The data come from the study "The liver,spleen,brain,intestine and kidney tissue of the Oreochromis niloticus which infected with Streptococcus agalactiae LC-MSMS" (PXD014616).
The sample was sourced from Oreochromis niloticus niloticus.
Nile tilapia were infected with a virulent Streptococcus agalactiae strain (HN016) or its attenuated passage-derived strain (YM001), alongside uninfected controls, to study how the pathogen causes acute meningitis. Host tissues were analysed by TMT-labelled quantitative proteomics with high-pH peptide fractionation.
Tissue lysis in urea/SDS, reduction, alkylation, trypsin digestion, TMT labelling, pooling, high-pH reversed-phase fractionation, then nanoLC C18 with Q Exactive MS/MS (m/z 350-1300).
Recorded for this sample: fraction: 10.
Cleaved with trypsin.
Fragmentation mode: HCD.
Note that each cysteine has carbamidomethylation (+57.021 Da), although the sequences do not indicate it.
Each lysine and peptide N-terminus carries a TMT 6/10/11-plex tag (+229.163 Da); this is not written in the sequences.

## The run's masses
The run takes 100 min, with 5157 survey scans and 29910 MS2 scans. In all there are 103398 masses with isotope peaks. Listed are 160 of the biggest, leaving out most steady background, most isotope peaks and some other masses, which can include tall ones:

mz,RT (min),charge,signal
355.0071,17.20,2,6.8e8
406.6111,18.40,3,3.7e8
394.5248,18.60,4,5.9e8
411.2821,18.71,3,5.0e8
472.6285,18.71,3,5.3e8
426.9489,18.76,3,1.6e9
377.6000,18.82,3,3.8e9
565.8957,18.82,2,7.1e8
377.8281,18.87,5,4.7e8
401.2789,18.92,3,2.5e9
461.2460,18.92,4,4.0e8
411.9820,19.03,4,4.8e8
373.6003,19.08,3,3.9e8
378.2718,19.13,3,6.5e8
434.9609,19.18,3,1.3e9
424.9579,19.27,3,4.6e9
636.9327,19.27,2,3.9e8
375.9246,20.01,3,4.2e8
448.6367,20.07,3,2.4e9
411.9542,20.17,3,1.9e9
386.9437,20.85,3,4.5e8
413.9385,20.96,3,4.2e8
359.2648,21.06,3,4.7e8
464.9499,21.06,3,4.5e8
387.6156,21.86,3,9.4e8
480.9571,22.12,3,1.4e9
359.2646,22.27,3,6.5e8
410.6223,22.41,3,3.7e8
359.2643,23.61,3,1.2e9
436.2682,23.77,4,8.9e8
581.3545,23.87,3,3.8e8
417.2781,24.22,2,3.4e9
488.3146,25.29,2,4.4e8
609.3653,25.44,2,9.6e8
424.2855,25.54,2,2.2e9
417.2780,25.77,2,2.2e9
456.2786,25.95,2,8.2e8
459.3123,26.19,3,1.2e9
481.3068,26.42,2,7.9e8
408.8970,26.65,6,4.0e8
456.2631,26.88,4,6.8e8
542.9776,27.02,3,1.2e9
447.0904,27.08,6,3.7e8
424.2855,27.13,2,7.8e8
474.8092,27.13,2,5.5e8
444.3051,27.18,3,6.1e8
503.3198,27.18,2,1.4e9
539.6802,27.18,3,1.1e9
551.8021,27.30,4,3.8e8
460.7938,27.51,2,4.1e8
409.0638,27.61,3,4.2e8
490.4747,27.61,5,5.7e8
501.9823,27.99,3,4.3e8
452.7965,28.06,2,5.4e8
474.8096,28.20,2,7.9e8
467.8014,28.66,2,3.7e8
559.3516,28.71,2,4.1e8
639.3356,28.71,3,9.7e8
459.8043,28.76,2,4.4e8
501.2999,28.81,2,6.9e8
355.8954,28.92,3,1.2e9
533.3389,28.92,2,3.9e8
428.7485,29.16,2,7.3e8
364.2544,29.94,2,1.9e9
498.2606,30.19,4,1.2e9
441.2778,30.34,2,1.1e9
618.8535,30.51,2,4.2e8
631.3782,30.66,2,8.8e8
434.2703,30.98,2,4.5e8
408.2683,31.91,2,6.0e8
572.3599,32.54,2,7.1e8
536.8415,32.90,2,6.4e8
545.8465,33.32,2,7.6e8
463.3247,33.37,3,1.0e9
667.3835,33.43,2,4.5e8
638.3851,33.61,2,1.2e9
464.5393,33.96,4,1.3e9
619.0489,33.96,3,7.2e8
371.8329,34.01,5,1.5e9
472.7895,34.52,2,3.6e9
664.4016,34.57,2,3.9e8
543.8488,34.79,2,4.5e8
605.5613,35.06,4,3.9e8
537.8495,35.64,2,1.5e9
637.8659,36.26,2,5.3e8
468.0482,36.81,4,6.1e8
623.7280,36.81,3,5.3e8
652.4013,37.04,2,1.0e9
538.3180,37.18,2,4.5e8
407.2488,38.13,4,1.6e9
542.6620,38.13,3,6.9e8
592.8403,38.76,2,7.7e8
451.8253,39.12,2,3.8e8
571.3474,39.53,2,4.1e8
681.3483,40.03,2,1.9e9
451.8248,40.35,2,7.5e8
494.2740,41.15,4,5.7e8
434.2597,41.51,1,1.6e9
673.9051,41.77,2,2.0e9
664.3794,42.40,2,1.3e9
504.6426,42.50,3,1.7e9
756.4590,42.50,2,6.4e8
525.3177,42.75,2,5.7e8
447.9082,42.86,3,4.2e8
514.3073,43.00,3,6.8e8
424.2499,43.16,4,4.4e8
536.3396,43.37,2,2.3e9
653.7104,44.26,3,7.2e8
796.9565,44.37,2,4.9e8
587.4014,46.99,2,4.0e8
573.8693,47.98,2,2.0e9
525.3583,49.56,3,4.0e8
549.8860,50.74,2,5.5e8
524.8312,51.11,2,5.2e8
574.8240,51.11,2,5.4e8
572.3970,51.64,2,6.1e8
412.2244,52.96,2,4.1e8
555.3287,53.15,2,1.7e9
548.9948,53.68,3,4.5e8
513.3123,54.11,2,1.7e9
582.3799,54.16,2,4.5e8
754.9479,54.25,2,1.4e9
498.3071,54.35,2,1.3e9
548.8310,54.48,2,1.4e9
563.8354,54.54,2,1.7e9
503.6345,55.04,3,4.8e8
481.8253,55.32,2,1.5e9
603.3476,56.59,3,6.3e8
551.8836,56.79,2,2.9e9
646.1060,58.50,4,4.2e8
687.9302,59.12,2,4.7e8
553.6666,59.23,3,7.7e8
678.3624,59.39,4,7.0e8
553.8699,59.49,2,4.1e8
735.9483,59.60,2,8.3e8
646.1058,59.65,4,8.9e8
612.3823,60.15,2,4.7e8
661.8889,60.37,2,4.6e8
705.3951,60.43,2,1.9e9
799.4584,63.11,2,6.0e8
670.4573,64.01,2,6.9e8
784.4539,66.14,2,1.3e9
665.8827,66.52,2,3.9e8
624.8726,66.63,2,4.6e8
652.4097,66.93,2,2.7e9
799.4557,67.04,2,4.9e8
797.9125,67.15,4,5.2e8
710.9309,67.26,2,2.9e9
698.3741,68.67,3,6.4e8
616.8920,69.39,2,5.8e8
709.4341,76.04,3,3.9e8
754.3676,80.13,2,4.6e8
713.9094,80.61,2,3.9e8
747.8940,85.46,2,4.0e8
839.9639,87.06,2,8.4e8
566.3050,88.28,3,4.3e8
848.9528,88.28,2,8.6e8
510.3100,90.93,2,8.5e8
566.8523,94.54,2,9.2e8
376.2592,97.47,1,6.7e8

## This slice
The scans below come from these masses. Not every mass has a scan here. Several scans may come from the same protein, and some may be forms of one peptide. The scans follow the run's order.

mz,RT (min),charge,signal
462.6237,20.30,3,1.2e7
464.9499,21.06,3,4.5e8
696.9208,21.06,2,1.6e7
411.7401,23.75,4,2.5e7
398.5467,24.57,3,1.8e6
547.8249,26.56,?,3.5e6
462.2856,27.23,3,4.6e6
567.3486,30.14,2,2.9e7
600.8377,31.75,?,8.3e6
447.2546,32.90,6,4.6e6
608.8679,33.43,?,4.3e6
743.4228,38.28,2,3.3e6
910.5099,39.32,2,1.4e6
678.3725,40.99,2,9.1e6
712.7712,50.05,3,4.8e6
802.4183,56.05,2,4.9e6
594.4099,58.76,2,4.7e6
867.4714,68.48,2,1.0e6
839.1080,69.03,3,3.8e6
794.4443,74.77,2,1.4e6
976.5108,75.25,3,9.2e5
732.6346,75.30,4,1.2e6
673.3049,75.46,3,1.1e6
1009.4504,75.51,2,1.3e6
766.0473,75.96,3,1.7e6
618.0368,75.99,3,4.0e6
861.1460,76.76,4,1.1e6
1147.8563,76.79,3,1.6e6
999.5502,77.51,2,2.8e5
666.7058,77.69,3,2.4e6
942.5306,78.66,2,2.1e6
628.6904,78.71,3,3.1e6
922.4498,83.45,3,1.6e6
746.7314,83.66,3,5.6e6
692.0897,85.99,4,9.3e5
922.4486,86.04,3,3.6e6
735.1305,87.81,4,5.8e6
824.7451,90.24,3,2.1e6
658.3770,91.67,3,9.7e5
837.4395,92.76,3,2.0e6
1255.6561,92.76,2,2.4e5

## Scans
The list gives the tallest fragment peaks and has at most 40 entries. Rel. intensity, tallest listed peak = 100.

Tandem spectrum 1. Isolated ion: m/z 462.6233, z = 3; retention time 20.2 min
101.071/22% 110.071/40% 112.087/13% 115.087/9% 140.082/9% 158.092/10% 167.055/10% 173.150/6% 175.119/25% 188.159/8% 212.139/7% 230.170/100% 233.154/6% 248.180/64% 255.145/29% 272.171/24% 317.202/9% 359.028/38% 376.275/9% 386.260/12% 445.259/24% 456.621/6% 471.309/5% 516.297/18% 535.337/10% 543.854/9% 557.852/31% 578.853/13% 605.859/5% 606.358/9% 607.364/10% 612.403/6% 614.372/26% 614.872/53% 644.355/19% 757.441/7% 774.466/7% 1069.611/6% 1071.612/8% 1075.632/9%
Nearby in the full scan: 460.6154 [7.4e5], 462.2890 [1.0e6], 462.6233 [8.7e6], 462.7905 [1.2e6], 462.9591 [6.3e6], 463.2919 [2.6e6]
Possible peptides: {"SQAQLKPR": 0.99}
Protein: Eukaryotic translation initiation factor 3 subunit D (EIF3D, I3JTK6)
Fragment ions: [(175.119, "y1"), (272.171, "y2"), (471.309, "y6++"), (535.337, "y7++"), (317.202, "b1"), (445.259, "b2"), (516.297, "b3"), (644.355, "b4"), (757.441, "b5"), (557.852, "b6++"), (158.092, "y1-NH3"), (255.145, "y2-NH3"), (612.403, "y3-NH3"), (456.621, "precursor-H2O+++"), (101.071, "Q immonium"), (112.087, "R-NH3 immonium"), (230.170, "whole tag")]

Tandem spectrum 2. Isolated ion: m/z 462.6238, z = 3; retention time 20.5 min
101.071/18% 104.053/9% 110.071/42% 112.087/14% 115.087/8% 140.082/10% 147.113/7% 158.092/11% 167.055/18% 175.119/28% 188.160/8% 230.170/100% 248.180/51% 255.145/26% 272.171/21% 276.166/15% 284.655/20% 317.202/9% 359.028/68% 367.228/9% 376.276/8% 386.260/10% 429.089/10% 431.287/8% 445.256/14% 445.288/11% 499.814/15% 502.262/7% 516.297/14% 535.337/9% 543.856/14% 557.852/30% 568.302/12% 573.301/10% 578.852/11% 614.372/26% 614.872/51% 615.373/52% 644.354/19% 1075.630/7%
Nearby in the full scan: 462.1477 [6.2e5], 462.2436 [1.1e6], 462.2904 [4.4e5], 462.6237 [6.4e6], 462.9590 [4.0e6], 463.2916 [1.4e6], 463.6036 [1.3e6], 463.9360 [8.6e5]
The same precursor as scan 1 and at about the same time. Shared peaks include scan 1's b1, b2, b3, b4, b6++, y1, y2 and y7++.
Possible peptides: {"SQAQLKPR": 0.99}
Protein: Eukaryotic translation initiation factor 3 subunit D (EIF3D, I3JTK6)
Fragment ions: [(175.119, "y1"), (272.171, "y2"), (535.337, "y7++"), (317.202, "b1"), (445.256, "b2"), (516.297, "b3"), (644.354, "b4"), (557.852, "b6++"), (158.092, "y1-NH3"), (255.145, "y2-NH3"), (101.071, "Q immonium"), (112.087, "R-NH3 immonium"), (230.170, "whole tag")]

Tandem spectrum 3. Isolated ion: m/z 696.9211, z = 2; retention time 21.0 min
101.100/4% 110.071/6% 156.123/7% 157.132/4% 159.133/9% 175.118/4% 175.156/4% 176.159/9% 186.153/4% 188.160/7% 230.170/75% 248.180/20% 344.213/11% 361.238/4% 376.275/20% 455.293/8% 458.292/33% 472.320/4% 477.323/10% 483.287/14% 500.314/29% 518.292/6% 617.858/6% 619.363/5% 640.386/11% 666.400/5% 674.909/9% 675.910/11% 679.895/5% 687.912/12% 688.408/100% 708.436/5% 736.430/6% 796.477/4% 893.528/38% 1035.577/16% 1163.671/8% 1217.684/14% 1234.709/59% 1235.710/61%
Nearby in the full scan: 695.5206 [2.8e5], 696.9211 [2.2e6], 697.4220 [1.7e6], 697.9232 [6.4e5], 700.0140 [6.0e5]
Possible peptides: {"NRPGVYTK": 0.99}
Protein: trypsin (prss1, I3KHT2)
Fragment ions: [(376.275, "y1"), (477.323, "y2"), (640.386, "y3"), (796.477, "y5"), (893.528, "y6"), (344.213, "b1"), (500.314, "b2"), (483.287, "b2-NH3"), (736.430, "b5-NH3"), (472.320, "a2"), (687.912, "precursor-H2O++"), (688.408, "precursor-NH3++"), (230.170, "whole tag")]

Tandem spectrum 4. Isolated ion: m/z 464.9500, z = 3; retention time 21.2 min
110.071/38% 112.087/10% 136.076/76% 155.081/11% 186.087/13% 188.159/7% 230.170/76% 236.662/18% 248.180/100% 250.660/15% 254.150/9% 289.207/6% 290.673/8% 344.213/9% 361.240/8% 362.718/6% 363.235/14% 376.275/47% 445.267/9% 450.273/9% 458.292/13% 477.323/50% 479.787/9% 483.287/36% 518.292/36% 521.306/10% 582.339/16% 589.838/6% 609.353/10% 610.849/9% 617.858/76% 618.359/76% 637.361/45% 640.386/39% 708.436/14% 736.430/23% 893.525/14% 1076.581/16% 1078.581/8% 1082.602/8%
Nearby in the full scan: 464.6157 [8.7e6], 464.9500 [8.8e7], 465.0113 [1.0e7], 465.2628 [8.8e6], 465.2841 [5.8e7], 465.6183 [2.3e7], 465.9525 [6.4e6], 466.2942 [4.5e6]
Same neutral mass as scan 3, at another charge and at about the same time. Shared peaks include scan 3's b1, y1, y2, y3 and y6.
Possible peptides: {"NRPGVYTK": 0.99}
Protein: trypsin (prss1, I3KHT2)
Fragment ions: [(376.275, "y1"), (477.323, "y2"), (640.386, "y3"), (893.525, "y6"), (344.213, "b1"), (250.660, "b2++"), (483.287, "b2-NH3"), (290.673, "b3-NH3++"), (637.361, "b4-NH3"), (736.430, "b5-NH3"), (254.150, "int(PGV)"), (112.087, "R-NH3 immonium"), (136.076, "Y immonium"), (230.170, "whole tag")]

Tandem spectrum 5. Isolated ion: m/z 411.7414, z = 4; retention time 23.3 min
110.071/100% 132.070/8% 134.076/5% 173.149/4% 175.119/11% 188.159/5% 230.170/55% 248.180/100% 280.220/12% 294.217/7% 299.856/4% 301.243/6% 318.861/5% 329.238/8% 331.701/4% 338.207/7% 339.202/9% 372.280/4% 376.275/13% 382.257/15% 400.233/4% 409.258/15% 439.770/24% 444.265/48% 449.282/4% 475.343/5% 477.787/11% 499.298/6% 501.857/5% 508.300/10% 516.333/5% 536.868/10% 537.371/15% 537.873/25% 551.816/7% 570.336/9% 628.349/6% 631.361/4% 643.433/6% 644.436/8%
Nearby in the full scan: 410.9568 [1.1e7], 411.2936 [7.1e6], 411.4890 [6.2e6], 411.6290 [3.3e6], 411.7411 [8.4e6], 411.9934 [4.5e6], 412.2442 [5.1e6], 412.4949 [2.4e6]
Possible peptides: no confident match

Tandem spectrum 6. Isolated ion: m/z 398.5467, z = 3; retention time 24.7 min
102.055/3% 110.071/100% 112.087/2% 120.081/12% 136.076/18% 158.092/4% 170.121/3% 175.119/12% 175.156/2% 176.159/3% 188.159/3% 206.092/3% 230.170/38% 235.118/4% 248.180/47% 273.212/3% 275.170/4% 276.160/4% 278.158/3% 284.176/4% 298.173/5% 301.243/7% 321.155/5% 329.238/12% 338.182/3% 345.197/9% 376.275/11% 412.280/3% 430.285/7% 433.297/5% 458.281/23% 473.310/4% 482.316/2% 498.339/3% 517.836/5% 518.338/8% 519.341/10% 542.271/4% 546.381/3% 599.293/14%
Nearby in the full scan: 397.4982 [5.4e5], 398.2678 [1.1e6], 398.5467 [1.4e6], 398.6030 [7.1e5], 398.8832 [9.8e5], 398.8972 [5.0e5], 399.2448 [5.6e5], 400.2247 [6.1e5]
Possible peptides: {"VEHGGFYR": 0.99}
Protein: Cytoplasmic dynein 1 heavy chain 1 (DYNC1H1, I3JBA9)
Fragment ions: [(175.119, "y1"), (338.182, "y2"), (542.271, "y4"), (599.293, "y5"), (329.238, "b1"), (458.281, "b2"), (298.173, "b3++"), (158.092, "y1-NH3"), (321.155, "y2-NH3"), (301.243, "a1"), (430.285, "a2"), (102.055, "E immonium"), (110.071, "H immonium"), (112.087, "R-NH3 immonium"), (120.081, "F immonium"), (136.076, "Y immonium"), (230.170, "whole tag")]

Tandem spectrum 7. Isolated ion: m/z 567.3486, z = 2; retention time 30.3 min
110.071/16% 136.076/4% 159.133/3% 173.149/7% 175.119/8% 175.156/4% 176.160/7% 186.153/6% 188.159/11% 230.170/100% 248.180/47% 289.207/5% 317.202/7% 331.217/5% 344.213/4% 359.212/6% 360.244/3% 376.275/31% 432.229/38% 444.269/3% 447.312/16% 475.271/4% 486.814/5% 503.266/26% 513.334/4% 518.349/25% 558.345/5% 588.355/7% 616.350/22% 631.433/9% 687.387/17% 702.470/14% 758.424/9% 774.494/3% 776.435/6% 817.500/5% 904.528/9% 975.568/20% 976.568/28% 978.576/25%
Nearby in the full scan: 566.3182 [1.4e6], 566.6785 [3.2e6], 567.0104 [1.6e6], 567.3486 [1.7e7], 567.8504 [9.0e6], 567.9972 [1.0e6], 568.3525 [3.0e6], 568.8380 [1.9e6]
Possible peptides: {"SDAIAAK": 0.99}
Protein: ATP synthase subunit d, mitochondrial (ATP5PD, I3J116)
Fragment ions: [(376.275, "y1"), (447.312, "y2"), (518.349, "y3"), (631.433, "y4"), (702.470, "y5"), (817.500, "y6"), (317.202, "b1"), (432.229, "b2"), (503.266, "b3"), (616.350, "b4"), (687.387, "b5"), (758.424, "b6"), (289.207, "a1"), (475.271, "a3"), (588.355, "a4"), (558.345, "precursor-H2O++"), (230.170, "whole tag")]

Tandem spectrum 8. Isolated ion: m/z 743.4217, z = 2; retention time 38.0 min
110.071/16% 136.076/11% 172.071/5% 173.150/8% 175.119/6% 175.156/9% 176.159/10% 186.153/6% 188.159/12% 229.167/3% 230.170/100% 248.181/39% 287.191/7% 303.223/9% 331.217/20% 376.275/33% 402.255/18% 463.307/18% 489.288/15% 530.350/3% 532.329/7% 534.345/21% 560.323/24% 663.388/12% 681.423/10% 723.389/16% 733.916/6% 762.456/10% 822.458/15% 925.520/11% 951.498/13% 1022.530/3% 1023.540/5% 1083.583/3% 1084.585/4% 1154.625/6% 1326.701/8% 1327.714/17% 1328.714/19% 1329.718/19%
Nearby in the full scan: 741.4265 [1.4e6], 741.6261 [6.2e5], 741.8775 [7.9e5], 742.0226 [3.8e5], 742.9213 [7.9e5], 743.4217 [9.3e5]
Possible peptides: {"TASAYVEASK at M+1": 0.99}
Protein: ATP synthase subunit d, mitochondrial (ATP5PD, I3J116)
Fragment ions: [(376.275, "y1"), (463.307, "y2"), (534.345, "y3"), (663.388, "y4"), (762.456, "y5"), (925.520, "y6"), (1083.583, "y8"), (1154.625, "y9"), (331.217, "b1"), (402.255, "b2"), (489.288, "b3"), (560.323, "b4"), (723.389, "b5"), (822.458, "b6"), (951.498, "b7"), (1022.530, "b8"), (303.223, "a1"), (532.329, "a4"), (733.916, "precursor-H2O++"), (136.076, "Y immonium"), (230.170, "whole tag"), (1023.540, "b8 isotope"), (1084.585, "y8 isotope")]

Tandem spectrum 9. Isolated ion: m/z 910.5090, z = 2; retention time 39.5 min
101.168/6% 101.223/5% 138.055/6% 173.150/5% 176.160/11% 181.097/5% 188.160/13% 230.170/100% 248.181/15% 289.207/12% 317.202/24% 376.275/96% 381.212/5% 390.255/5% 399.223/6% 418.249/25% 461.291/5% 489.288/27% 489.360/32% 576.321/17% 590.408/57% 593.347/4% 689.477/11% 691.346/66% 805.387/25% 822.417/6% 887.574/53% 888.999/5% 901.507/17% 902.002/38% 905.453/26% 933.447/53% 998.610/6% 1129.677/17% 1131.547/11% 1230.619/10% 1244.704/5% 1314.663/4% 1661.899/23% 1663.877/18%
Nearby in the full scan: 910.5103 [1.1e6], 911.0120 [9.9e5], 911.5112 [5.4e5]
Possible peptides: no peptide assigned

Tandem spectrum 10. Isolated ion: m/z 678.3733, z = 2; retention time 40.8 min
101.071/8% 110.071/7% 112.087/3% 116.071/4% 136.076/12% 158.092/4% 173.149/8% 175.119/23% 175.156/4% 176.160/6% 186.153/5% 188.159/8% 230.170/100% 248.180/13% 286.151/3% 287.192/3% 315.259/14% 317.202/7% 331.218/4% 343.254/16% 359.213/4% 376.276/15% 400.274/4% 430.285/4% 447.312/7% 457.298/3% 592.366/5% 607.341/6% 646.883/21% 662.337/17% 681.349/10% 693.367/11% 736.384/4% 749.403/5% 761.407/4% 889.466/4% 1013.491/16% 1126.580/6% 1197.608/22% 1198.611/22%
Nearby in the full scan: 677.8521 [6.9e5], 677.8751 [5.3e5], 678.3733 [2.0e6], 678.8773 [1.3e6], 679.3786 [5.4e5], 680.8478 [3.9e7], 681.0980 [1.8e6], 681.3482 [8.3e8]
Possible peptides: {"IGGYECAK": 0.99}
Protein: trypsin (prss1, I3KHT2)
Fragment ions: [(376.276, "y1"), (447.312, "y2"), (607.341, "y3"), (736.384, "y4"), (1013.491, "y7"), (343.254, "b1"), (400.274, "b2"), (457.298, "b3"), (749.403, "b5"), (430.285, "y2-NH3"), (315.259, "a1"), (136.076, "Y immonium"), (230.170, "whole tag")]

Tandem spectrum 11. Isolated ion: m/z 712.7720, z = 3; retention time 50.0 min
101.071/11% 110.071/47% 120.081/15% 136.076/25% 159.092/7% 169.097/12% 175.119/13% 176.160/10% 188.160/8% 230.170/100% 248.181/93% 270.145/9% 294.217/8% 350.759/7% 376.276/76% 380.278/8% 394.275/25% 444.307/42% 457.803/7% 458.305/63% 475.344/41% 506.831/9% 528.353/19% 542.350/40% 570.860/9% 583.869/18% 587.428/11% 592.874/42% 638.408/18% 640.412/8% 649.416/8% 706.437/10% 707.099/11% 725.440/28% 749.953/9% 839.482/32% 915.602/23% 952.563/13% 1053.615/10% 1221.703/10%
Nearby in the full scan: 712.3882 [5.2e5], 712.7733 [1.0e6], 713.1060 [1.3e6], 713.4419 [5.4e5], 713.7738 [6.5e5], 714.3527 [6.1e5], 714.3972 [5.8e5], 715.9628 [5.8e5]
Possible peptides: {"KLSQPATLNSYVK": 0.99}
Protein: trypsin (prss1, I3KHT2)
Fragment ions: [(376.276, "y1"), (475.344, "y2"), (638.408, "y3"), (725.440, "y4"), (839.482, "y5"), (952.563, "y6"), (1053.615, "y7"), (1221.703, "y9"), (587.428, "b1"), (294.217, "b1++"), (350.759, "b2++"), (394.275, "b3++"), (915.602, "b4"), (458.305, "b4++"), (506.831, "b5++"), (542.350, "b6++"), (592.874, "b7++"), (649.416, "b8++"), (706.437, "b9++"), (749.953, "b10++"), (583.869, "b7-H2O++"), (640.412, "b8-H2O++"), (707.099, "precursor-NH3+++"), (169.097, "int(PA)"), (270.145, "int(PAT)"), (101.071, "Q immonium"), (136.076, "Y immonium"), (230.170, "whole tag")]

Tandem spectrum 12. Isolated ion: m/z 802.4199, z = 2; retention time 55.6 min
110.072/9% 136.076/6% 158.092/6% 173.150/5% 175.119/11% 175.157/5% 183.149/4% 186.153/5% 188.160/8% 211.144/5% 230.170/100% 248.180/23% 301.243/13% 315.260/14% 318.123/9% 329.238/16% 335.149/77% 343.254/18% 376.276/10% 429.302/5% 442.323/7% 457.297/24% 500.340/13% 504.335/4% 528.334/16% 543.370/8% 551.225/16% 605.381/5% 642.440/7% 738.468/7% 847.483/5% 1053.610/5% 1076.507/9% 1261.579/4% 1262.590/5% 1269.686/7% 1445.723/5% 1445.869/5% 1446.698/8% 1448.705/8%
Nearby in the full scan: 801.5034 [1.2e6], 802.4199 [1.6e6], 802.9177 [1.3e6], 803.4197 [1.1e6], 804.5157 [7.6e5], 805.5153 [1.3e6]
Possible peptides: {"LNAPILSDTDCR": 0.99}
Protein: trypsin (prss1, I3KHT2)
Fragment ions: [(175.119, "y1"), (335.149, "y2"), (551.225, "y4"), (1076.507, "y9"), (1261.579, "y11"), (343.254, "b1"), (457.297, "b2"), (528.334, "b3"), (738.468, "b5"), (1053.610, "b8"), (1269.686, "b10"), (158.092, "y1-NH3"), (318.123, "y2-NH3"), (315.260, "a1"), (429.302, "a2"), (500.340, "a3"), (183.149, "int(PI-CO)"), (211.144, "int(PI)"), (230.170, "whole tag"), (1262.590, "y11 isotope")]

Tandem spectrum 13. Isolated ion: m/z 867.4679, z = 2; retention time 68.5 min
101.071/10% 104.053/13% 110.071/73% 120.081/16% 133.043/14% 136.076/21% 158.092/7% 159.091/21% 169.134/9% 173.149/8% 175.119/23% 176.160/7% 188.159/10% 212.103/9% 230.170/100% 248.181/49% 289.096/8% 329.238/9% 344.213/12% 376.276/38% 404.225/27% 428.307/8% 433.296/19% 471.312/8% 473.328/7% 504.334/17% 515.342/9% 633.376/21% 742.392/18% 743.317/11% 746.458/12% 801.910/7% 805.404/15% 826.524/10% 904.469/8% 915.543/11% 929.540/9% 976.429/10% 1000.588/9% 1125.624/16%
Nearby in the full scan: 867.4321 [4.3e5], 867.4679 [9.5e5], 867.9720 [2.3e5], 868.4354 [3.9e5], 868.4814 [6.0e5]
Possible peptides: {"NQAFDVVLVDTAGR": 0.90}
Protein: SRP receptor subunit alpha (SRPRA, A0A669B9B8)
Fragment ions: [(175.119, "y1"), (404.225, "y4"), (929.540, "y9"), (344.213, "b1"), (805.404, "b5"), (904.469, "b6"), (158.092, "y1-NH3"), (101.071, "Q immonium"), (120.081, "F immonium"), (230.170, "whole tag")]

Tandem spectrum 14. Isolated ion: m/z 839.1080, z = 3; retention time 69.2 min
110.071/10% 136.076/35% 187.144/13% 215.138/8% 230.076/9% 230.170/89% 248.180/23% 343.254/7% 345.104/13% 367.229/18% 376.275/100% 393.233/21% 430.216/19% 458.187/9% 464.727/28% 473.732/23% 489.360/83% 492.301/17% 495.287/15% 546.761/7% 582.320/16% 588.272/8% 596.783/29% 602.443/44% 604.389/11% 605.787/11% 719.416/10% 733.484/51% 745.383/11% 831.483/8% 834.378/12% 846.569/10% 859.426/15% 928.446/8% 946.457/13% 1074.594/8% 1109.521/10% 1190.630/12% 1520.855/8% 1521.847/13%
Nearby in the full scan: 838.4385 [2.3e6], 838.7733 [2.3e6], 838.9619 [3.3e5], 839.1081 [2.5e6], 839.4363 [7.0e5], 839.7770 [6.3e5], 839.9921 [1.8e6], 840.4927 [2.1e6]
Possible peptides: {"HQSYNSYTLDNDIMLIK at M+2": 0.99}
Protein: trypsin (prss1, I3KHT2)
Fragment ions: [(376.275, "y1"), (489.360, "y2"), (602.443, "y3"), (733.484, "y4"), (846.569, "y5"), (367.229, "b1"), (495.287, "b2"), (582.320, "b3"), (745.383, "b4"), (859.426, "b5"), (430.216, "b5++"), (946.457, "b6"), (473.732, "b6++"), (1109.521, "b7"), (605.787, "b8++"), (834.378, "b12++"), (928.446, "b6-H2O"), (464.727, "b6-H2O++"), (596.783, "b8-H2O++"), (187.144, "int(TL-CO)"), (215.138, "int(TL)"), (230.076, "int(DN)"), (345.104, "int(DND)"), (458.187, "int(LDND)"), (110.071, "H immonium"), (136.076, "Y immonium"), (230.170, "whole tag")]

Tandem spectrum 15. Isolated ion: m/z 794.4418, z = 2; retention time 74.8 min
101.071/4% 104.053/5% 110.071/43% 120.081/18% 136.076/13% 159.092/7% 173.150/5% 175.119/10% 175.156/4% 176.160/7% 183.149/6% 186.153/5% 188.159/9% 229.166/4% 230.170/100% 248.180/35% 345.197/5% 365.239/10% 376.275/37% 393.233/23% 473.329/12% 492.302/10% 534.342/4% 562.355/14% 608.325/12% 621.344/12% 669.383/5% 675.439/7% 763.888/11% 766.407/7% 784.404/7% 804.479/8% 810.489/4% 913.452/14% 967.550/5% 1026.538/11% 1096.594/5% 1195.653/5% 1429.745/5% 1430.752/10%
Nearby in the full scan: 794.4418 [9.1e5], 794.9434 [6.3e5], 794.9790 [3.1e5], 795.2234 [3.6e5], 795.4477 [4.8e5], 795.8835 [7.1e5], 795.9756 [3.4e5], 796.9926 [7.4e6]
Possible peptides: {"YVEYELWK": 0.99}
Protein: Glutathione synthetase (GSS, A0A669CFS7)
Fragment ions: [(376.275, "y1"), (562.355, "y2"), (675.439, "y3"), (804.479, "y4"), (967.550, "y5"), (1096.594, "y6"), (1195.653, "y7"), (393.233, "b1"), (492.302, "b2"), (621.344, "b3"), (784.404, "b4"), (913.452, "b5"), (1026.538, "b6"), (365.239, "a1"), (136.076, "Y immonium"), (159.092, "W immonium"), (230.170, "whole tag")]

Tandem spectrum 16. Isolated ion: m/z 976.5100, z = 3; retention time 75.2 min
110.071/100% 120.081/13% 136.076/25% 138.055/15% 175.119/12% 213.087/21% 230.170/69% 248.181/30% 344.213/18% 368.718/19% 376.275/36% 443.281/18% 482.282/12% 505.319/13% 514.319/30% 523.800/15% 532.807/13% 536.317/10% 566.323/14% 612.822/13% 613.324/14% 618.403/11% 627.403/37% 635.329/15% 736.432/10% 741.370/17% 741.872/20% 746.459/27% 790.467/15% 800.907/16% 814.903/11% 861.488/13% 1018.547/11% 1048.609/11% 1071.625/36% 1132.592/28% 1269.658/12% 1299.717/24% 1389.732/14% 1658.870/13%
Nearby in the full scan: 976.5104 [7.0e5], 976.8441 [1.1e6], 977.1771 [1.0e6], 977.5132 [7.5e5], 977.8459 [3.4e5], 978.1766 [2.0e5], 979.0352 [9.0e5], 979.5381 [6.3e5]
Possible peptides: {"NVALYNNNHPDFPMPIDQLEK": 0.99}
Protein: Cytoplasmic dynein 1 heavy chain 1 (DYNC1H1, I3JBA9)
Fragment ions: [(376.275, "y1"), (505.319, "y2"), (618.403, "y3"), (746.459, "y4"), (861.488, "y5"), (1071.625, "y7"), (536.317, "y7++"), (1299.717, "y9"), (1658.870, "y12"), (344.213, "b1"), (443.281, "b2"), (514.319, "b3"), (627.403, "b4"), (790.467, "b5"), (1018.547, "b7"), (1132.592, "b8"), (1269.658, "b9"), (635.329, "b9++"), (741.370, "b11++"), (814.903, "b12++"), (213.087, "int(PD)"), (110.071, "H immonium"), (120.081, "F immonium"), (136.076, "Y immonium"), (230.170, "whole tag"), (741.872, "b11++ isotope")]

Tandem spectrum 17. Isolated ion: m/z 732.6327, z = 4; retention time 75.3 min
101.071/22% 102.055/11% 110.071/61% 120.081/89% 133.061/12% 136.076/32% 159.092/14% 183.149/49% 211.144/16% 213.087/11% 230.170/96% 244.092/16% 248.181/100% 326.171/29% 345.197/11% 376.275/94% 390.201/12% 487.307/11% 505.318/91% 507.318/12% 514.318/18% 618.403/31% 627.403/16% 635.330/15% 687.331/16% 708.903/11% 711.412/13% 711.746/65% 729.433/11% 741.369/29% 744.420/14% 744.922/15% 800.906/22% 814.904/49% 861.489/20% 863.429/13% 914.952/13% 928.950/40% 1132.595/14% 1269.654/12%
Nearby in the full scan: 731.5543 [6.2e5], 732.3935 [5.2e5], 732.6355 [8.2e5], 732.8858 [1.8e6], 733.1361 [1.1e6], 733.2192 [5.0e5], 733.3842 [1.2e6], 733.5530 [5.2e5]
The same neutral mass as scan 16, in a different charge state and at about the same time. The peaks in common include scan 16's b9, b9++, b11++, b12++, y1, y2, y3 and y5.
Possible peptides: {"NVALYNNNHPDFPMPIDQLEK": 0.99}
Protein: Cytoplasmic dynein 1 heavy chain 1 (DYNC1H1, I3JBA9)
Fragment ions: [(376.275, "y1"), (505.318, "y2"), (618.403, "y3"), (861.489, "y5"), (514.318, "b3"), (627.403, "b4"), (1132.595, "b8"), (1269.654, "b9"), (635.330, "b9++"), (741.369, "b11++"), (814.904, "b12++"), (863.429, "b13++"), (928.950, "b14++"), (487.307, "y2-H2O"), (729.433, "y4-NH3"), (183.149, "int(PI-CO)"), (211.144, "int(PI)"), (213.087, "int(PD)"), (244.092, "int(DQ)"), (326.171, "int(PID)"), (101.071, "Q immonium"), (102.055, "E immonium"), (110.071, "H immonium"), (120.081, "F immonium"), (136.076, "Y immonium"), (230.170, "whole tag")]

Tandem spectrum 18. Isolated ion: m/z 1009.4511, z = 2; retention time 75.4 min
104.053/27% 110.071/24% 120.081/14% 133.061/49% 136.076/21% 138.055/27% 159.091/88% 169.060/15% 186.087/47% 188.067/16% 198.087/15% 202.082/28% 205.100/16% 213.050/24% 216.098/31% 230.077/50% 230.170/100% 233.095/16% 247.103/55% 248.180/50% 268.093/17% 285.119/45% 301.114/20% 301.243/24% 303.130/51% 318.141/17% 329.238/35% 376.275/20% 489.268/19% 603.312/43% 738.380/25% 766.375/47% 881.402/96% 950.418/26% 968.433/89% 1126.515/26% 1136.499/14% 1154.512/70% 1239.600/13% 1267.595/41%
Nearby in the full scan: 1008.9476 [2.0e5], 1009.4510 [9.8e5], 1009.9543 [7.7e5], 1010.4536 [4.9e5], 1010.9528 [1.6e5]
Possible peptides: {"VCNYN[+0.9840]SWISNTMANN": 0.99}
Protein: trypsin (prss1, I3KHT2)
Fragment ions: [(133.061, "y1"), (247.103, "y2"), (318.141, "y3"), (329.238, "b1"), (489.268, "b2"), (603.312, "b3"), (766.375, "b4"), (881.402, "b5"), (968.433, "b6"), (1154.512, "b7"), (1267.595, "b8"), (230.077, "y2-NH3"), (301.114, "y3-NH3"), (950.418, "b6-H2O"), (1136.499, "b7-H2O"), (301.243, "a1"), (738.380, "a4"), (1126.515, "a7"), (1239.600, "a8"), (186.087, "int(AN)"), (198.087, "int(NT-H2O)"), (202.082, "int(SN)"), (205.100, "int(TM-CO)"), (216.098, "int(NT)"), (233.095, "int(TM)"), (285.119, "int(SNT-H2O)"), (303.130, "int(SNT)"), (104.053, "M immonium"), (136.076, "Y immonium"), (159.091, "W immonium"), (230.170, "whole tag")]

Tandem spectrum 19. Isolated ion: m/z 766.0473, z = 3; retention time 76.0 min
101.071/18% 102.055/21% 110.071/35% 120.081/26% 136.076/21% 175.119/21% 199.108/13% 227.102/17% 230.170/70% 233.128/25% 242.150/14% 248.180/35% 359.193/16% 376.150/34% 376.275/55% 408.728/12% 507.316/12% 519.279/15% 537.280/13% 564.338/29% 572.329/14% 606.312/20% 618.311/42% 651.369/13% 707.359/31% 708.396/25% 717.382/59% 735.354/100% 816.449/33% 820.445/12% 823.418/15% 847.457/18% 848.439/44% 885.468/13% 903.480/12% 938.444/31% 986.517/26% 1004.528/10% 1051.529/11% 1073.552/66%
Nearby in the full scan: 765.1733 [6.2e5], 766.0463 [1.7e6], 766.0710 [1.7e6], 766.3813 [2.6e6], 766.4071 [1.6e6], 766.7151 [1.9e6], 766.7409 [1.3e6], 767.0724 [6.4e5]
Possible peptides: {"GMTSELPYDPEFQHFLR": 0.99}
Protein: Cytoplasmic dynein 1 heavy chain 1 (DYNC1H1, I3JBA9)
Fragment ions: [(175.119, "y1"), (572.329, "y4"), (847.457, "y6"), (1073.552, "y8"), (537.280, "y8++"), (519.279, "b3"), (606.312, "b4"), (735.354, "b5"), (848.439, "b6"), (707.359, "a5"), (820.445, "a6"), (376.150, "int(PYD)"), (101.071, "Q immonium"), (102.055, "E immonium"), (110.071, "H immonium"), (120.081, "F immonium"), (136.076, "Y immonium"), (230.170, "whole tag")]

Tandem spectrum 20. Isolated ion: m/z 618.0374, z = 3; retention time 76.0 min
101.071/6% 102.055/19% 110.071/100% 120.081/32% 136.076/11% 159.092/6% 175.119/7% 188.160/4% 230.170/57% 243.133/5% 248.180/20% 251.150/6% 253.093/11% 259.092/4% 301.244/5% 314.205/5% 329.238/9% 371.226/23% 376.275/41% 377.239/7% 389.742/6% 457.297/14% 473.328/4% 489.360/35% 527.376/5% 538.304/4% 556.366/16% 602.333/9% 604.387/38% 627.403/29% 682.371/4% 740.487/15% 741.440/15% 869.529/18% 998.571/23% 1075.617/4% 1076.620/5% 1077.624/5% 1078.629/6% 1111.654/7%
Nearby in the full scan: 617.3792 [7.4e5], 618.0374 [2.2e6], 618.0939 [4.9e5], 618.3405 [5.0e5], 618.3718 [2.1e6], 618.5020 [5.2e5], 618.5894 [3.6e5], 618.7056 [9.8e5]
Possible peptides: {"VQVALEELHDLK": 0.99}
Protein: Cytoplasmic dynein 1 heavy chain 1 (DYNC1H1, I3JBA9)
Fragment ions: [(376.275, "y1"), (489.360, "y2"), (604.387, "y3"), (741.440, "y4"), (371.226, "y4++"), (329.238, "b1"), (457.297, "b2"), (556.366, "b3"), (627.403, "b4"), (740.487, "b5"), (869.529, "b6"), (998.571, "b7"), (1111.654, "b8"), (682.371, "b10++"), (301.244, "a1"), (243.133, "int(LE)"), (251.150, "int(LH)"), (253.093, "int(HD)"), (259.092, "int(EE)"), (101.071, "Q immonium"), (102.055, "E immonium"), (110.071, "H immonium"), (230.170, "whole tag")]

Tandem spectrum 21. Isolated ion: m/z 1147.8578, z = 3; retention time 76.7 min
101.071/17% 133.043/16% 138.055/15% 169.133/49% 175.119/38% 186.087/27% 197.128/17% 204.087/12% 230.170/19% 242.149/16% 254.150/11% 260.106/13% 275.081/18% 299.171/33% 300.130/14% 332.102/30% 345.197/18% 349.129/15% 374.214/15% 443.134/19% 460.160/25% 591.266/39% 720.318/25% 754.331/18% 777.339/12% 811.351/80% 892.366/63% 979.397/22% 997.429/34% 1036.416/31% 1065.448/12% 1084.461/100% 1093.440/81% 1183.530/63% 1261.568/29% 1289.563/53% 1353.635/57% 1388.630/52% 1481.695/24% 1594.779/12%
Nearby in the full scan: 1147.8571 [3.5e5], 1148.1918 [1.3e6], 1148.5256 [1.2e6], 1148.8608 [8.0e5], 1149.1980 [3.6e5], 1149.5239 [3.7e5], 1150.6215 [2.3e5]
Possible peptides: {"DSCQGDSGGPVVCNGQLQGIVSWGYGCAQR": 0.99}
Protein: trypsin (prss1, I3KHT2)
Fragment ions: [(175.119, "y1"), (374.214, "y3"), (591.266, "y5"), (754.331, "y6"), (811.351, "y7"), (997.429, "y8"), (1084.461, "y9"), (1183.530, "y10"), (1353.635, "y12"), (1481.695, "y13"), (1594.779, "y14"), (345.197, "b1"), (720.318, "b4"), (777.339, "b5"), (892.366, "b6"), (979.397, "b7"), (1036.416, "b8"), (1093.440, "b9"), (1289.563, "b11"), (1388.630, "b12"), (1065.448, "a9"), (1261.568, "a11"), (169.133, "int(PV-CO)"), (186.087, "int(QG)"), (197.128, "int(PV)"), (242.149, "int(QL)"), (254.150, "int(GPV)"), (260.106, "int(VC)"), (275.081, "int(CN)"), (299.171, "int(GQL)"), (300.130, "int(NGQ)"), (332.102, "int(CNG)"), (460.160, "int(CNGQ)"), (101.071, "Q immonium"), (133.043, "C(cam) immonium"), (230.170, "whole tag")]

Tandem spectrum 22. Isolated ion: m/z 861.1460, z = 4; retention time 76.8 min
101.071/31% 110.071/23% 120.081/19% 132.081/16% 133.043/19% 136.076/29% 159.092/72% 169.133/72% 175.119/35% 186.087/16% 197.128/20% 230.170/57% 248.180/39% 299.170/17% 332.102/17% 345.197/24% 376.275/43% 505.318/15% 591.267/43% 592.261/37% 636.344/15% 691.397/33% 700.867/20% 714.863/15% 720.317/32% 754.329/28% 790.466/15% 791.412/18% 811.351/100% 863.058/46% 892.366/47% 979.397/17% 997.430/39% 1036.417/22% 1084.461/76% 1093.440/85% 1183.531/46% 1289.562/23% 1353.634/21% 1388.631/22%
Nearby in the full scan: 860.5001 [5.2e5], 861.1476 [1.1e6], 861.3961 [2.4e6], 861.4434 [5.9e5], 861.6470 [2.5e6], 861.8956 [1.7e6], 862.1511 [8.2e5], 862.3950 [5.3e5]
Same neutral mass as scan 21, at another charge and at about the same time. The peaks in common include scan 21's y1, y5, y6, y7, y8, y9, y10 and y12.
Possible peptides: {"DSCQGDSGGPVVCNGQLQGIVSWGYGCAQR": 0.99}
Protein: trypsin (prss1, I3KHT2)
Fragment ions: [(175.119, "y1"), (591.267, "y5"), (754.329, "y6"), (811.351, "y7"), (997.430, "y8"), (1084.461, "y9"), (1183.531, "y10"), (1353.634, "y12"), (345.197, "b1"), (592.261, "b3"), (720.317, "b4"), (892.366, "b6"), (979.397, "b7"), (1036.417, "b8"), (1093.440, "b9"), (1289.562, "b11"), (1388.631, "b12"), (169.133, "int(PV-CO)"), (186.087, "int(QG)"), (197.128, "int(PV)"), (299.170, "int(GQL)"), (332.102, "int(CNG)"), (101.071, "Q immonium"), (133.043, "C(cam) immonium"), (136.076, "Y immonium"), (159.092, "W immonium"), (230.170, "whole tag")]

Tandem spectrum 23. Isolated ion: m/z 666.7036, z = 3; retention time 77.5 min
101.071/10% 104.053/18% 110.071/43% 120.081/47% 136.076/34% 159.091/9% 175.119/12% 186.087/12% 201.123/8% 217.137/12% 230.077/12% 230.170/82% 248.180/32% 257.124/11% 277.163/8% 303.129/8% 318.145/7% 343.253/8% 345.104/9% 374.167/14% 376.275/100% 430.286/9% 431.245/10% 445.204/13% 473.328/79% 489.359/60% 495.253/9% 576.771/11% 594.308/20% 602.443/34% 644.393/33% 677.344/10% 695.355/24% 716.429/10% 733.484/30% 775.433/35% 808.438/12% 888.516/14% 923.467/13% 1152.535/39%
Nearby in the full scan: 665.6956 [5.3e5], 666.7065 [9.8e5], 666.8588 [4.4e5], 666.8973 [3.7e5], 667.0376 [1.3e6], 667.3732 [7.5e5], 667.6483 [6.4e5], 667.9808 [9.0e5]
Possible peptides: {"NSYTLDNDIMLIK": 0.99}
Protein: trypsin (prss1, I3KHT2)
Fragment ions: [(376.275, "y1"), (489.359, "y2"), (602.443, "y3"), (733.484, "y4"), (431.245, "b2"), (594.308, "b3"), (695.355, "b4"), (808.438, "b5"), (923.467, "b6"), (1152.535, "b8"), (775.433, "y11-H2O++"), (677.344, "b4-H2O"), (230.077, "int(DN)"), (345.104, "int(DND)"), (104.053, "M immonium"), (136.076, "Y immonium"), (230.170, "whole tag")]

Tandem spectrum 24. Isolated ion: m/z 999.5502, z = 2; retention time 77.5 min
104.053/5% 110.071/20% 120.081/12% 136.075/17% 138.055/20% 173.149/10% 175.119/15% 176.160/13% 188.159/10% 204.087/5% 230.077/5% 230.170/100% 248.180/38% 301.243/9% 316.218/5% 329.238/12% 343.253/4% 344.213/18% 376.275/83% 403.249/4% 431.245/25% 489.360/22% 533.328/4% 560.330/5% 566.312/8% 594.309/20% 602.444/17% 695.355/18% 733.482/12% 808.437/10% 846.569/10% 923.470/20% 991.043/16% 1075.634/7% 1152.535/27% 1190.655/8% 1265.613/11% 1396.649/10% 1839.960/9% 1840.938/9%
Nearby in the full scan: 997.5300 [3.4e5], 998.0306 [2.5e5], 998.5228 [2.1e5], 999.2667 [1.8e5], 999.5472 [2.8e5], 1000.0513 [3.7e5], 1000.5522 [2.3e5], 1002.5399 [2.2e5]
Same neutral mass as scan 23, at another charge and at about the same time. Shared peaks include that scan's b4, b5, b6, b8, y1, y2, y3 and y4.
Possible peptides: {"NSYTLDNDIMLIK": 0.99}
Protein: trypsin (prss1, I3KHT2)
Fragment ions: [(376.275, "y1"), (489.360, "y2"), (602.444, "y3"), (733.482, "y4"), (846.569, "y5"), (1075.634, "y7"), (1190.655, "y8"), (344.213, "b1"), (431.245, "b2"), (594.309, "b3"), (695.355, "b4"), (808.437, "b5"), (923.470, "b6"), (1152.535, "b8"), (1265.613, "b9"), (1396.649, "b10"), (316.218, "a1"), (403.249, "a2"), (566.312, "a3"), (991.043, "precursor-NH3++"), (230.077, "int(DN)"), (104.053, "M immonium"), (136.075, "Y immonium"), (230.170, "whole tag")]

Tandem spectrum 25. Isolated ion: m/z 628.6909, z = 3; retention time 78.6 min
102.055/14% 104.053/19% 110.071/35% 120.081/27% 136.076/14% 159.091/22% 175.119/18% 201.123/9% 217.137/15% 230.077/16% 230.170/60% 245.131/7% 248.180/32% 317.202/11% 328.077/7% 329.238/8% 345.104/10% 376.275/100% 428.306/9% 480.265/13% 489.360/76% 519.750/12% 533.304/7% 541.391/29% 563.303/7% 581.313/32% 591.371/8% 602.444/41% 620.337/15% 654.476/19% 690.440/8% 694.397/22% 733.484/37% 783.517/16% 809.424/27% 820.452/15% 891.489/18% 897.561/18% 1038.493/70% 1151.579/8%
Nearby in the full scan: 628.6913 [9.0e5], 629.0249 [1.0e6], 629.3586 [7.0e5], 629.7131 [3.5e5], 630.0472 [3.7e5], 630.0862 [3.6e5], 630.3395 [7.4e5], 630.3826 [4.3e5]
Against scan 24, this peptide measures about 114.03 Da lighter. The peaks in common include that scan's y1, y2, y3 and y4. Moved by the same mass: scan 24's b2 to 317.202 (b1 here), b3 to 480.265 (b2 here), b4 to 581.313 (b3 here), b5 to 694.397 (b4 here), b6 to 809.424 (b5 here).
Possible peptides: {"SYTLDNDIMLIK": 0.99}
Protein: trypsin (prss1, I3KHT2)
Fragment ions: [(376.275, "y1"), (489.360, "y2"), (602.444, "y3"), (733.484, "y4"), (317.202, "b1"), (480.265, "b2"), (581.313, "b3"), (694.397, "b4"), (809.424, "b5"), (1038.493, "b7"), (1151.579, "b8"), (563.303, "b3-H2O"), (217.137, "int(IM-CO)"), (230.077, "int(DN)"), (245.131, "int(IM)"), (345.104, "int(DND)"), (104.053, "M immonium"), (136.076, "Y immonium"), (230.170, "whole tag")]

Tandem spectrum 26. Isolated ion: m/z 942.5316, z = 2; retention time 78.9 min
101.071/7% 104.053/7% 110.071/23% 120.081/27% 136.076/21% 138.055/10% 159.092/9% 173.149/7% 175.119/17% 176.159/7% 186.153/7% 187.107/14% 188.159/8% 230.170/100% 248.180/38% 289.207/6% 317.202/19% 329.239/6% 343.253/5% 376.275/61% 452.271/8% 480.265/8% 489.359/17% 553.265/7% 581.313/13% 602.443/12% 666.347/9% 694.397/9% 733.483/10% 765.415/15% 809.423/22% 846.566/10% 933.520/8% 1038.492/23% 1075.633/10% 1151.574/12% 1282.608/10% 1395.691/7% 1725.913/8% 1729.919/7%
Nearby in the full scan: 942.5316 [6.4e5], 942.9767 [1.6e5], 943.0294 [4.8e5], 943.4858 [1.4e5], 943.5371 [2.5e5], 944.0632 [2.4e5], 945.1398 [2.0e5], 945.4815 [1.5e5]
The same neutral mass as scan 25, at another charge and at about the same time. The peaks in common include scan 25's b4, b5, b7, b8, y1, y2, y3 and y4.
Possible peptides: {"SYTLDNDIMLIK": 0.99}
Protein: trypsin (prss1, I3KHT2)
Fragment ions: [(376.275, "y1"), (489.359, "y2"), (602.443, "y3"), (733.483, "y4"), (846.566, "y5"), (1075.633, "y7"), (317.202, "b1"), (480.265, "b2"), (581.313, "b3"), (694.397, "b4"), (809.423, "b5"), (1038.492, "b7"), (1151.574, "b8"), (1282.608, "b9"), (1395.691, "b10"), (289.207, "a1"), (452.271, "a2"), (933.520, "precursor-H2O++"), (104.053, "M immonium"), (136.076, "Y immonium"), (230.170, "whole tag")]

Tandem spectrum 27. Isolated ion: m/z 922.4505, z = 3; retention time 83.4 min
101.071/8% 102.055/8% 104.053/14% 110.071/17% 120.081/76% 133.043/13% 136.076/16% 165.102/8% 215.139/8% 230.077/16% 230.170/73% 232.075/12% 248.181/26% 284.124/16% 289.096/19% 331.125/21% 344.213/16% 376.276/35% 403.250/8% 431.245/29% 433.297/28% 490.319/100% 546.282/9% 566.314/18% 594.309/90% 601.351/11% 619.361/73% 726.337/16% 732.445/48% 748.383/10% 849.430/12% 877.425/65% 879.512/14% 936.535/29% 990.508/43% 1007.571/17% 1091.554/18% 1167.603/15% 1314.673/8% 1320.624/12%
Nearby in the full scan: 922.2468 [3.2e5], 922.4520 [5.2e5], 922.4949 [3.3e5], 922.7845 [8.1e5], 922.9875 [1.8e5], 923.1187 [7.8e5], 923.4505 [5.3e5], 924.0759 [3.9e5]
Possible peptides: {"NSYPGEITN[+0.9840]NMFCAGFLEGGK": 0.55, "NSYPGEITNN[+0.9840]MFCAGFLEGGK": 0.40}
The site of the modification is ambiguous.
Protein: trypsin (prss1, I3KHT2)
Fragment ions, taking the likeliest candidate: [(376.276, "y1"), (433.297, "y2"), (490.319, "y3"), (619.361, "y4"), (732.445, "y5"), (879.512, "y6"), (936.535, "y7"), (1007.571, "y8"), (1167.603, "y9"), (1314.673, "y10"), (344.213, "b1"), (431.245, "b2"), (594.309, "b3"), (748.383, "b5"), (877.425, "b6"), (990.508, "b7"), (1091.554, "b8"), (1320.624, "b10"), (601.351, "y4-H2O"), (403.250, "a2"), (566.314, "a3"), (849.430, "a6"), (215.139, "int(IT)"), (230.077, "int(N[+0.9840]N)"), (232.075, "int(CA)"), (284.124, "int(PGE)"), (289.096, "int(CAG)"), (331.125, "int(TN[+0.9840]N)"), (102.055, "E immonium"), (104.053, "M immonium"), (120.081, "F immonium"), (133.043, "C(cam) immonium"), (136.076, "Y immonium"), (230.170, "whole tag")]

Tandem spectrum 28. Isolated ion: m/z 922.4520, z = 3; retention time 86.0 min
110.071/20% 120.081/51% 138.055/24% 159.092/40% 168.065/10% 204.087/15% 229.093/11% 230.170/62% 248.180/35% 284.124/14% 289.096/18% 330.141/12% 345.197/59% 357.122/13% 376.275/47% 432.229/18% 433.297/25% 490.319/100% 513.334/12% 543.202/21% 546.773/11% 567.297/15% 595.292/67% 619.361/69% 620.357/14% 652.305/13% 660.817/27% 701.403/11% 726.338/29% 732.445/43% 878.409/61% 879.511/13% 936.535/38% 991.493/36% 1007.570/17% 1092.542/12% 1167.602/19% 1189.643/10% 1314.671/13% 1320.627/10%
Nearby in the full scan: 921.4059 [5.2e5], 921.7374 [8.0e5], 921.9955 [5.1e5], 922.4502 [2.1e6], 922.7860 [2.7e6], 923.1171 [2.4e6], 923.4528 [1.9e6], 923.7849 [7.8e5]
Possible peptides: {"N[+0.9840]SYPGEITNNMFCAGFLEGGK": 0.99}
Protein: trypsin (prss1, I3KHT2)
Fragment ions: [(376.275, "y1"), (433.297, "y2"), (490.319, "y3"), (619.361, "y4"), (732.445, "y5"), (879.511, "y6"), (936.535, "y7"), (1007.570, "y8"), (1167.602, "y9"), (1314.671, "y10"), (345.197, "b1"), (432.229, "b2"), (595.292, "b3"), (878.409, "b6"), (991.493, "b7"), (1092.542, "b8"), (1320.627, "b10"), (567.297, "a3"), (229.093, "int(NN)"), (284.124, "int(PGE)"), (289.096, "int(CAG)"), (330.141, "int(TNN)"), (120.081, "F immonium"), (230.170, "whole tag")]

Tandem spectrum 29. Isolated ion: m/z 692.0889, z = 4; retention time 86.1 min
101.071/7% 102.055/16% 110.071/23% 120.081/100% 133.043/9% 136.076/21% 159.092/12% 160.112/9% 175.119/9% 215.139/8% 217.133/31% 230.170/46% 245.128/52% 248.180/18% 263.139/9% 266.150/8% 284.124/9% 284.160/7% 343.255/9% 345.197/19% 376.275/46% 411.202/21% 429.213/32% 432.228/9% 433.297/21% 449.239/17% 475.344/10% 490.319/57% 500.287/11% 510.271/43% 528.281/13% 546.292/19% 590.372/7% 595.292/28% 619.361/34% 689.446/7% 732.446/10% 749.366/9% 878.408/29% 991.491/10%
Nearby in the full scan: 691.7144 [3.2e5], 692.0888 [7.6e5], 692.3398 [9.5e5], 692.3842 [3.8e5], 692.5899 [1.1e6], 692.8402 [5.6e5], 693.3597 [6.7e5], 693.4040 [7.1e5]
The same neutral mass as scan 28, at another charge and at about the same time. Recurring here: that scan's b3, b6, b7, y1, y2, y3, y4 and y5.
Possible peptides: {"N[+0.9840]SYPGEITNNMFCAGFLEGGK": 0.99}
Protein: trypsin (prss1, I3KHT2)
Fragment ions: [(376.275, "y1"), (433.297, "y2"), (490.319, "y3"), (619.361, "y4"), (732.446, "y5"), (345.197, "b1"), (432.228, "b2"), (595.292, "b3"), (749.366, "b5"), (878.408, "b6"), (991.491, "b7"), (215.139, "int(IT)"), (284.124, "int(PGE)"), (102.055, "E immonium"), (120.081, "F immonium"), (133.043, "C(cam) immonium"), (136.076, "Y immonium"), (230.170, "whole tag")]

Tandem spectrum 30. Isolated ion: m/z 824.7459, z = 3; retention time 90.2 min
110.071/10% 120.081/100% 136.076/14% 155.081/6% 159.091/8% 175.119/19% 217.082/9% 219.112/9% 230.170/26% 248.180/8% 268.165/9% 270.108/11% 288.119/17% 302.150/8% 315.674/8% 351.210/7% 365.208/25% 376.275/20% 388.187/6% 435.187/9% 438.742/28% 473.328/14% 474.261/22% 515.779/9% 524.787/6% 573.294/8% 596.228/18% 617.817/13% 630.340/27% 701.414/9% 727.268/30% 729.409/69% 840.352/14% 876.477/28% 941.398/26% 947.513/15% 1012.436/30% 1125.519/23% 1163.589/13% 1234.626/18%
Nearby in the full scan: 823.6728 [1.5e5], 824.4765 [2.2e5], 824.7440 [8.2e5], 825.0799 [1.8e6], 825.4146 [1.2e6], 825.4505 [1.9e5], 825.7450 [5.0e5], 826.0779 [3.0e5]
Possible peptides: {"TQGNVFATDAILATLMCCTR": 0.99}
Protein: Eukaryotic translation initiation factor 3 subunit D (EIF3D, I3JTK6)
Fragment ions: [(175.119, "y1"), (596.228, "y4"), (727.268, "y5"), (840.352, "y6"), (941.398, "y7"), (1012.436, "y8"), (1125.519, "y9"), (630.340, "b4"), (729.409, "b5"), (876.477, "b6"), (947.513, "b7"), (1163.589, "b9"), (1234.626, "b10"), (701.414, "a5"), (217.082, "int(TD)"), (219.112, "int(FA)"), (270.108, "int(ATD-H2O)"), (288.119, "int(ATD)"), (435.187, "int(FATD)"), (120.081, "F immonium"), (230.170, "whole tag")]

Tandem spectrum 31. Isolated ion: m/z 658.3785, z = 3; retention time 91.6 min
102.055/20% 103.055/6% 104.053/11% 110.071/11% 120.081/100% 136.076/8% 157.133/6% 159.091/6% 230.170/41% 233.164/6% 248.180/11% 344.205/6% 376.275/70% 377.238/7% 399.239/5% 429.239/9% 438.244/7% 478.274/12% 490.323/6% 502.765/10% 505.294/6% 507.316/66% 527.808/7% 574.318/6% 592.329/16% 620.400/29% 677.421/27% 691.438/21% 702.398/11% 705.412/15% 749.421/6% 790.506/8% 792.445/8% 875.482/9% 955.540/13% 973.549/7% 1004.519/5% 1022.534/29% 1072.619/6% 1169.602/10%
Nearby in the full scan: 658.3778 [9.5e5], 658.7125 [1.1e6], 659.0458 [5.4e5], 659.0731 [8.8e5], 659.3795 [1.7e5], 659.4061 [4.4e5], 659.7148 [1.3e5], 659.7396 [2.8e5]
Possible peptides: {"FQSISTEFLALMK": 0.99}
Protein: Cytoplasmic dynein 1 heavy chain 1 (DYNC1H1, I3JBA9)
Fragment ions: [(376.275, "y1"), (507.316, "y2"), (620.400, "y3"), (691.438, "y4"), (377.238, "b1"), (505.294, "b2"), (592.329, "b3"), (705.412, "b4"), (792.445, "b5"), (1022.534, "b7"), (1169.602, "b8"), (574.318, "b3-H2O"), (875.482, "b6-H2O"), (1004.519, "b7-H2O"), (677.421, "a4"), (102.055, "E immonium"), (104.053, "M immonium"), (120.081, "F immonium"), (230.170, "whole tag")]

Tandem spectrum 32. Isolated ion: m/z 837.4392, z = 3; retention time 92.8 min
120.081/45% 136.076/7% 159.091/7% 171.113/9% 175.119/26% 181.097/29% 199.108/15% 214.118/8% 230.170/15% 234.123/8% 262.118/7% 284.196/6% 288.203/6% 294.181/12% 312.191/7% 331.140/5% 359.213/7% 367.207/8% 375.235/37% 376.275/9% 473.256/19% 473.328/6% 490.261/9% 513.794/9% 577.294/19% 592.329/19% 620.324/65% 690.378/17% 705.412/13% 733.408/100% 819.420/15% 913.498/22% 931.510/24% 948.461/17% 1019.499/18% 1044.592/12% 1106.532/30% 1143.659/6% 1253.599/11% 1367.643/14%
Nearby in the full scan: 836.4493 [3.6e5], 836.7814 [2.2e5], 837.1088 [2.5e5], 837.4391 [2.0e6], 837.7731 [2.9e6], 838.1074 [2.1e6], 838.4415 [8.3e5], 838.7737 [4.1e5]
Possible peptides: {"ENFIPTIVNFSAEEISDSIR": 0.99}
Protein: Cytoplasmic dynein 1 heavy chain 1 (DYNC1H1, I3JBA9)
Fragment ions: [(175.119, "y1"), (288.203, "y2"), (375.235, "y3"), (490.261, "y4"), (577.294, "y5"), (690.378, "y6"), (819.420, "y7"), (948.461, "y8"), (1019.499, "y9"), (1106.532, "y10"), (1253.599, "y11"), (1367.643, "y12"), (359.213, "b1"), (473.256, "b2"), (620.324, "b3"), (733.408, "b4"), (931.510, "b6"), (1044.592, "b7"), (1143.659, "b8"), (913.498, "b6-H2O"), (592.329, "a3"), (705.412, "a4"), (171.113, "int(PT-CO)"), (181.097, "int(PT-H2O)"), (199.108, "int(PT)"), (214.118, "int(VN)"), (234.123, "int(NF-CO)"), (262.118, "int(NF)"), (294.181, "int(IPT-H2O)"), (312.191, "int(IPT)"), (120.081, "F immonium"), (230.170, "whole tag")]

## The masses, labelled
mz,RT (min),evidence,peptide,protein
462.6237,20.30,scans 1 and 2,SQAQLKPR,EIF3D
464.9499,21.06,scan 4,NRPGVYTK,prss1
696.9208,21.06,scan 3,NRPGVYTK,prss1
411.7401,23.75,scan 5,unknown,-
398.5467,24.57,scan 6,VEHGGFYR,DYNC1H1
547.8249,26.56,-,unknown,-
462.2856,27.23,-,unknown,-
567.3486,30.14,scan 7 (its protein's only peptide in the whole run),SDAIAAK,ATP5PD (rests on one peptide)
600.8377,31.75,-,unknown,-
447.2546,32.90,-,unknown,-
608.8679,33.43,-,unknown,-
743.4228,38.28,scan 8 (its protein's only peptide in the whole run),TASAYVEASK at M+1,ATP5PD (rests on one peptide)
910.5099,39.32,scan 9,unknown,-
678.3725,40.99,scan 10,IGGYECAK,prss1
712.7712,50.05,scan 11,KLSQPATLNSYVK,prss1
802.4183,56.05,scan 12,LNAPILSDTDCR,prss1
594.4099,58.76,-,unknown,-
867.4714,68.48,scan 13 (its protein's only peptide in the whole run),NQAFDVVLVDTAGR,SRPRA (rests on one peptide)
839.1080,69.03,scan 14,HQSYNSYTLDNDIMLIK at M+2,prss1
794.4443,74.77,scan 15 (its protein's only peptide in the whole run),YVEYELWK,GSS (rests on one peptide)
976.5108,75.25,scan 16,NVALYNNNHPDFPMPIDQLEK,DYNC1H1
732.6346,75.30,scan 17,NVALYNNNHPDFPMPIDQLEK,DYNC1H1
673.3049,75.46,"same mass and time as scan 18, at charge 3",VCNYN[+0.9840]SWISNTMANN,prss1
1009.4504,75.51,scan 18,VCNYN[+0.9840]SWISNTMANN,prss1
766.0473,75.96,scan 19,GMTSELPYDPEFQHFLR,DYNC1H1
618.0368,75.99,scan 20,VQVALEELHDLK,DYNC1H1
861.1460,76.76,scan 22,DSCQGDSGGPVVCNGQLQGIVSWGYGCAQR,prss1
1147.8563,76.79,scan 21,DSCQGDSGGPVVCNGQLQGIVSWGYGCAQR,prss1
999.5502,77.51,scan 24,NSYTLDNDIMLIK,prss1
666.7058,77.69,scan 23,NSYTLDNDIMLIK,prss1
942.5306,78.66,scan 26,SYTLDNDIMLIK,prss1
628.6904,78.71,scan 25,SYTLDNDIMLIK,prss1
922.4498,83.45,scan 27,NSYPGEITN[+0.9840]NMFCAGFLEGGK (site uncertain),prss1
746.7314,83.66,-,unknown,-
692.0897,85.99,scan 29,N[+0.9840]SYPGEITNNMFCAGFLEGGK,prss1
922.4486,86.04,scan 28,N[+0.9840]SYPGEITNNMFCAGFLEGGK,prss1
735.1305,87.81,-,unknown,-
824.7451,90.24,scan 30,TQGNVFATDAILATLMCCTR,EIF3D
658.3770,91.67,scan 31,FQSISTEFLALMK,DYNC1H1
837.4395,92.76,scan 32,ENFIPTIVNFSAEEISDSIR,DYNC1H1
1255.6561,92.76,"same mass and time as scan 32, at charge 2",ENFIPTIVNFSAEEISDSIR,DYNC1H1

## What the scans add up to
- Scans 1, 2 and 30: 2 peptides of Eukaryotic translation initiation factor 3 subunit D (EIF3D, I3JTK6). These scans cover residues 154-161 and 244-263 of its 552 residues.
- Scans 3, 4, 10, 11, 12, 14, 18, 21, 22, 23, 24, 25, 26, 27, 28 and 29: 10 peptides of trypsin (prss1, I3KHT2). These scans cover residues 24-31, 96-124 and 161-246 of its 246 residues.
- Scans 6, 16, 17, 19, 20, 31 and 32: 6 peptides of Cytoplasmic dynein 1 heavy chain 1 (DYNC1H1, I3JBA9). These scans cover residues 1317-1328, 1566-1578, 2464-2484, 2683-2690, 3341-3360 and 3890-3906 of its 4640 residues.
- Scans 7 and 8: 2 peptides of ATP synthase subunit d, mitochondrial (ATP5PD, I3J116). These scans cover residues 35-41 and 100-109 of its 161 residues.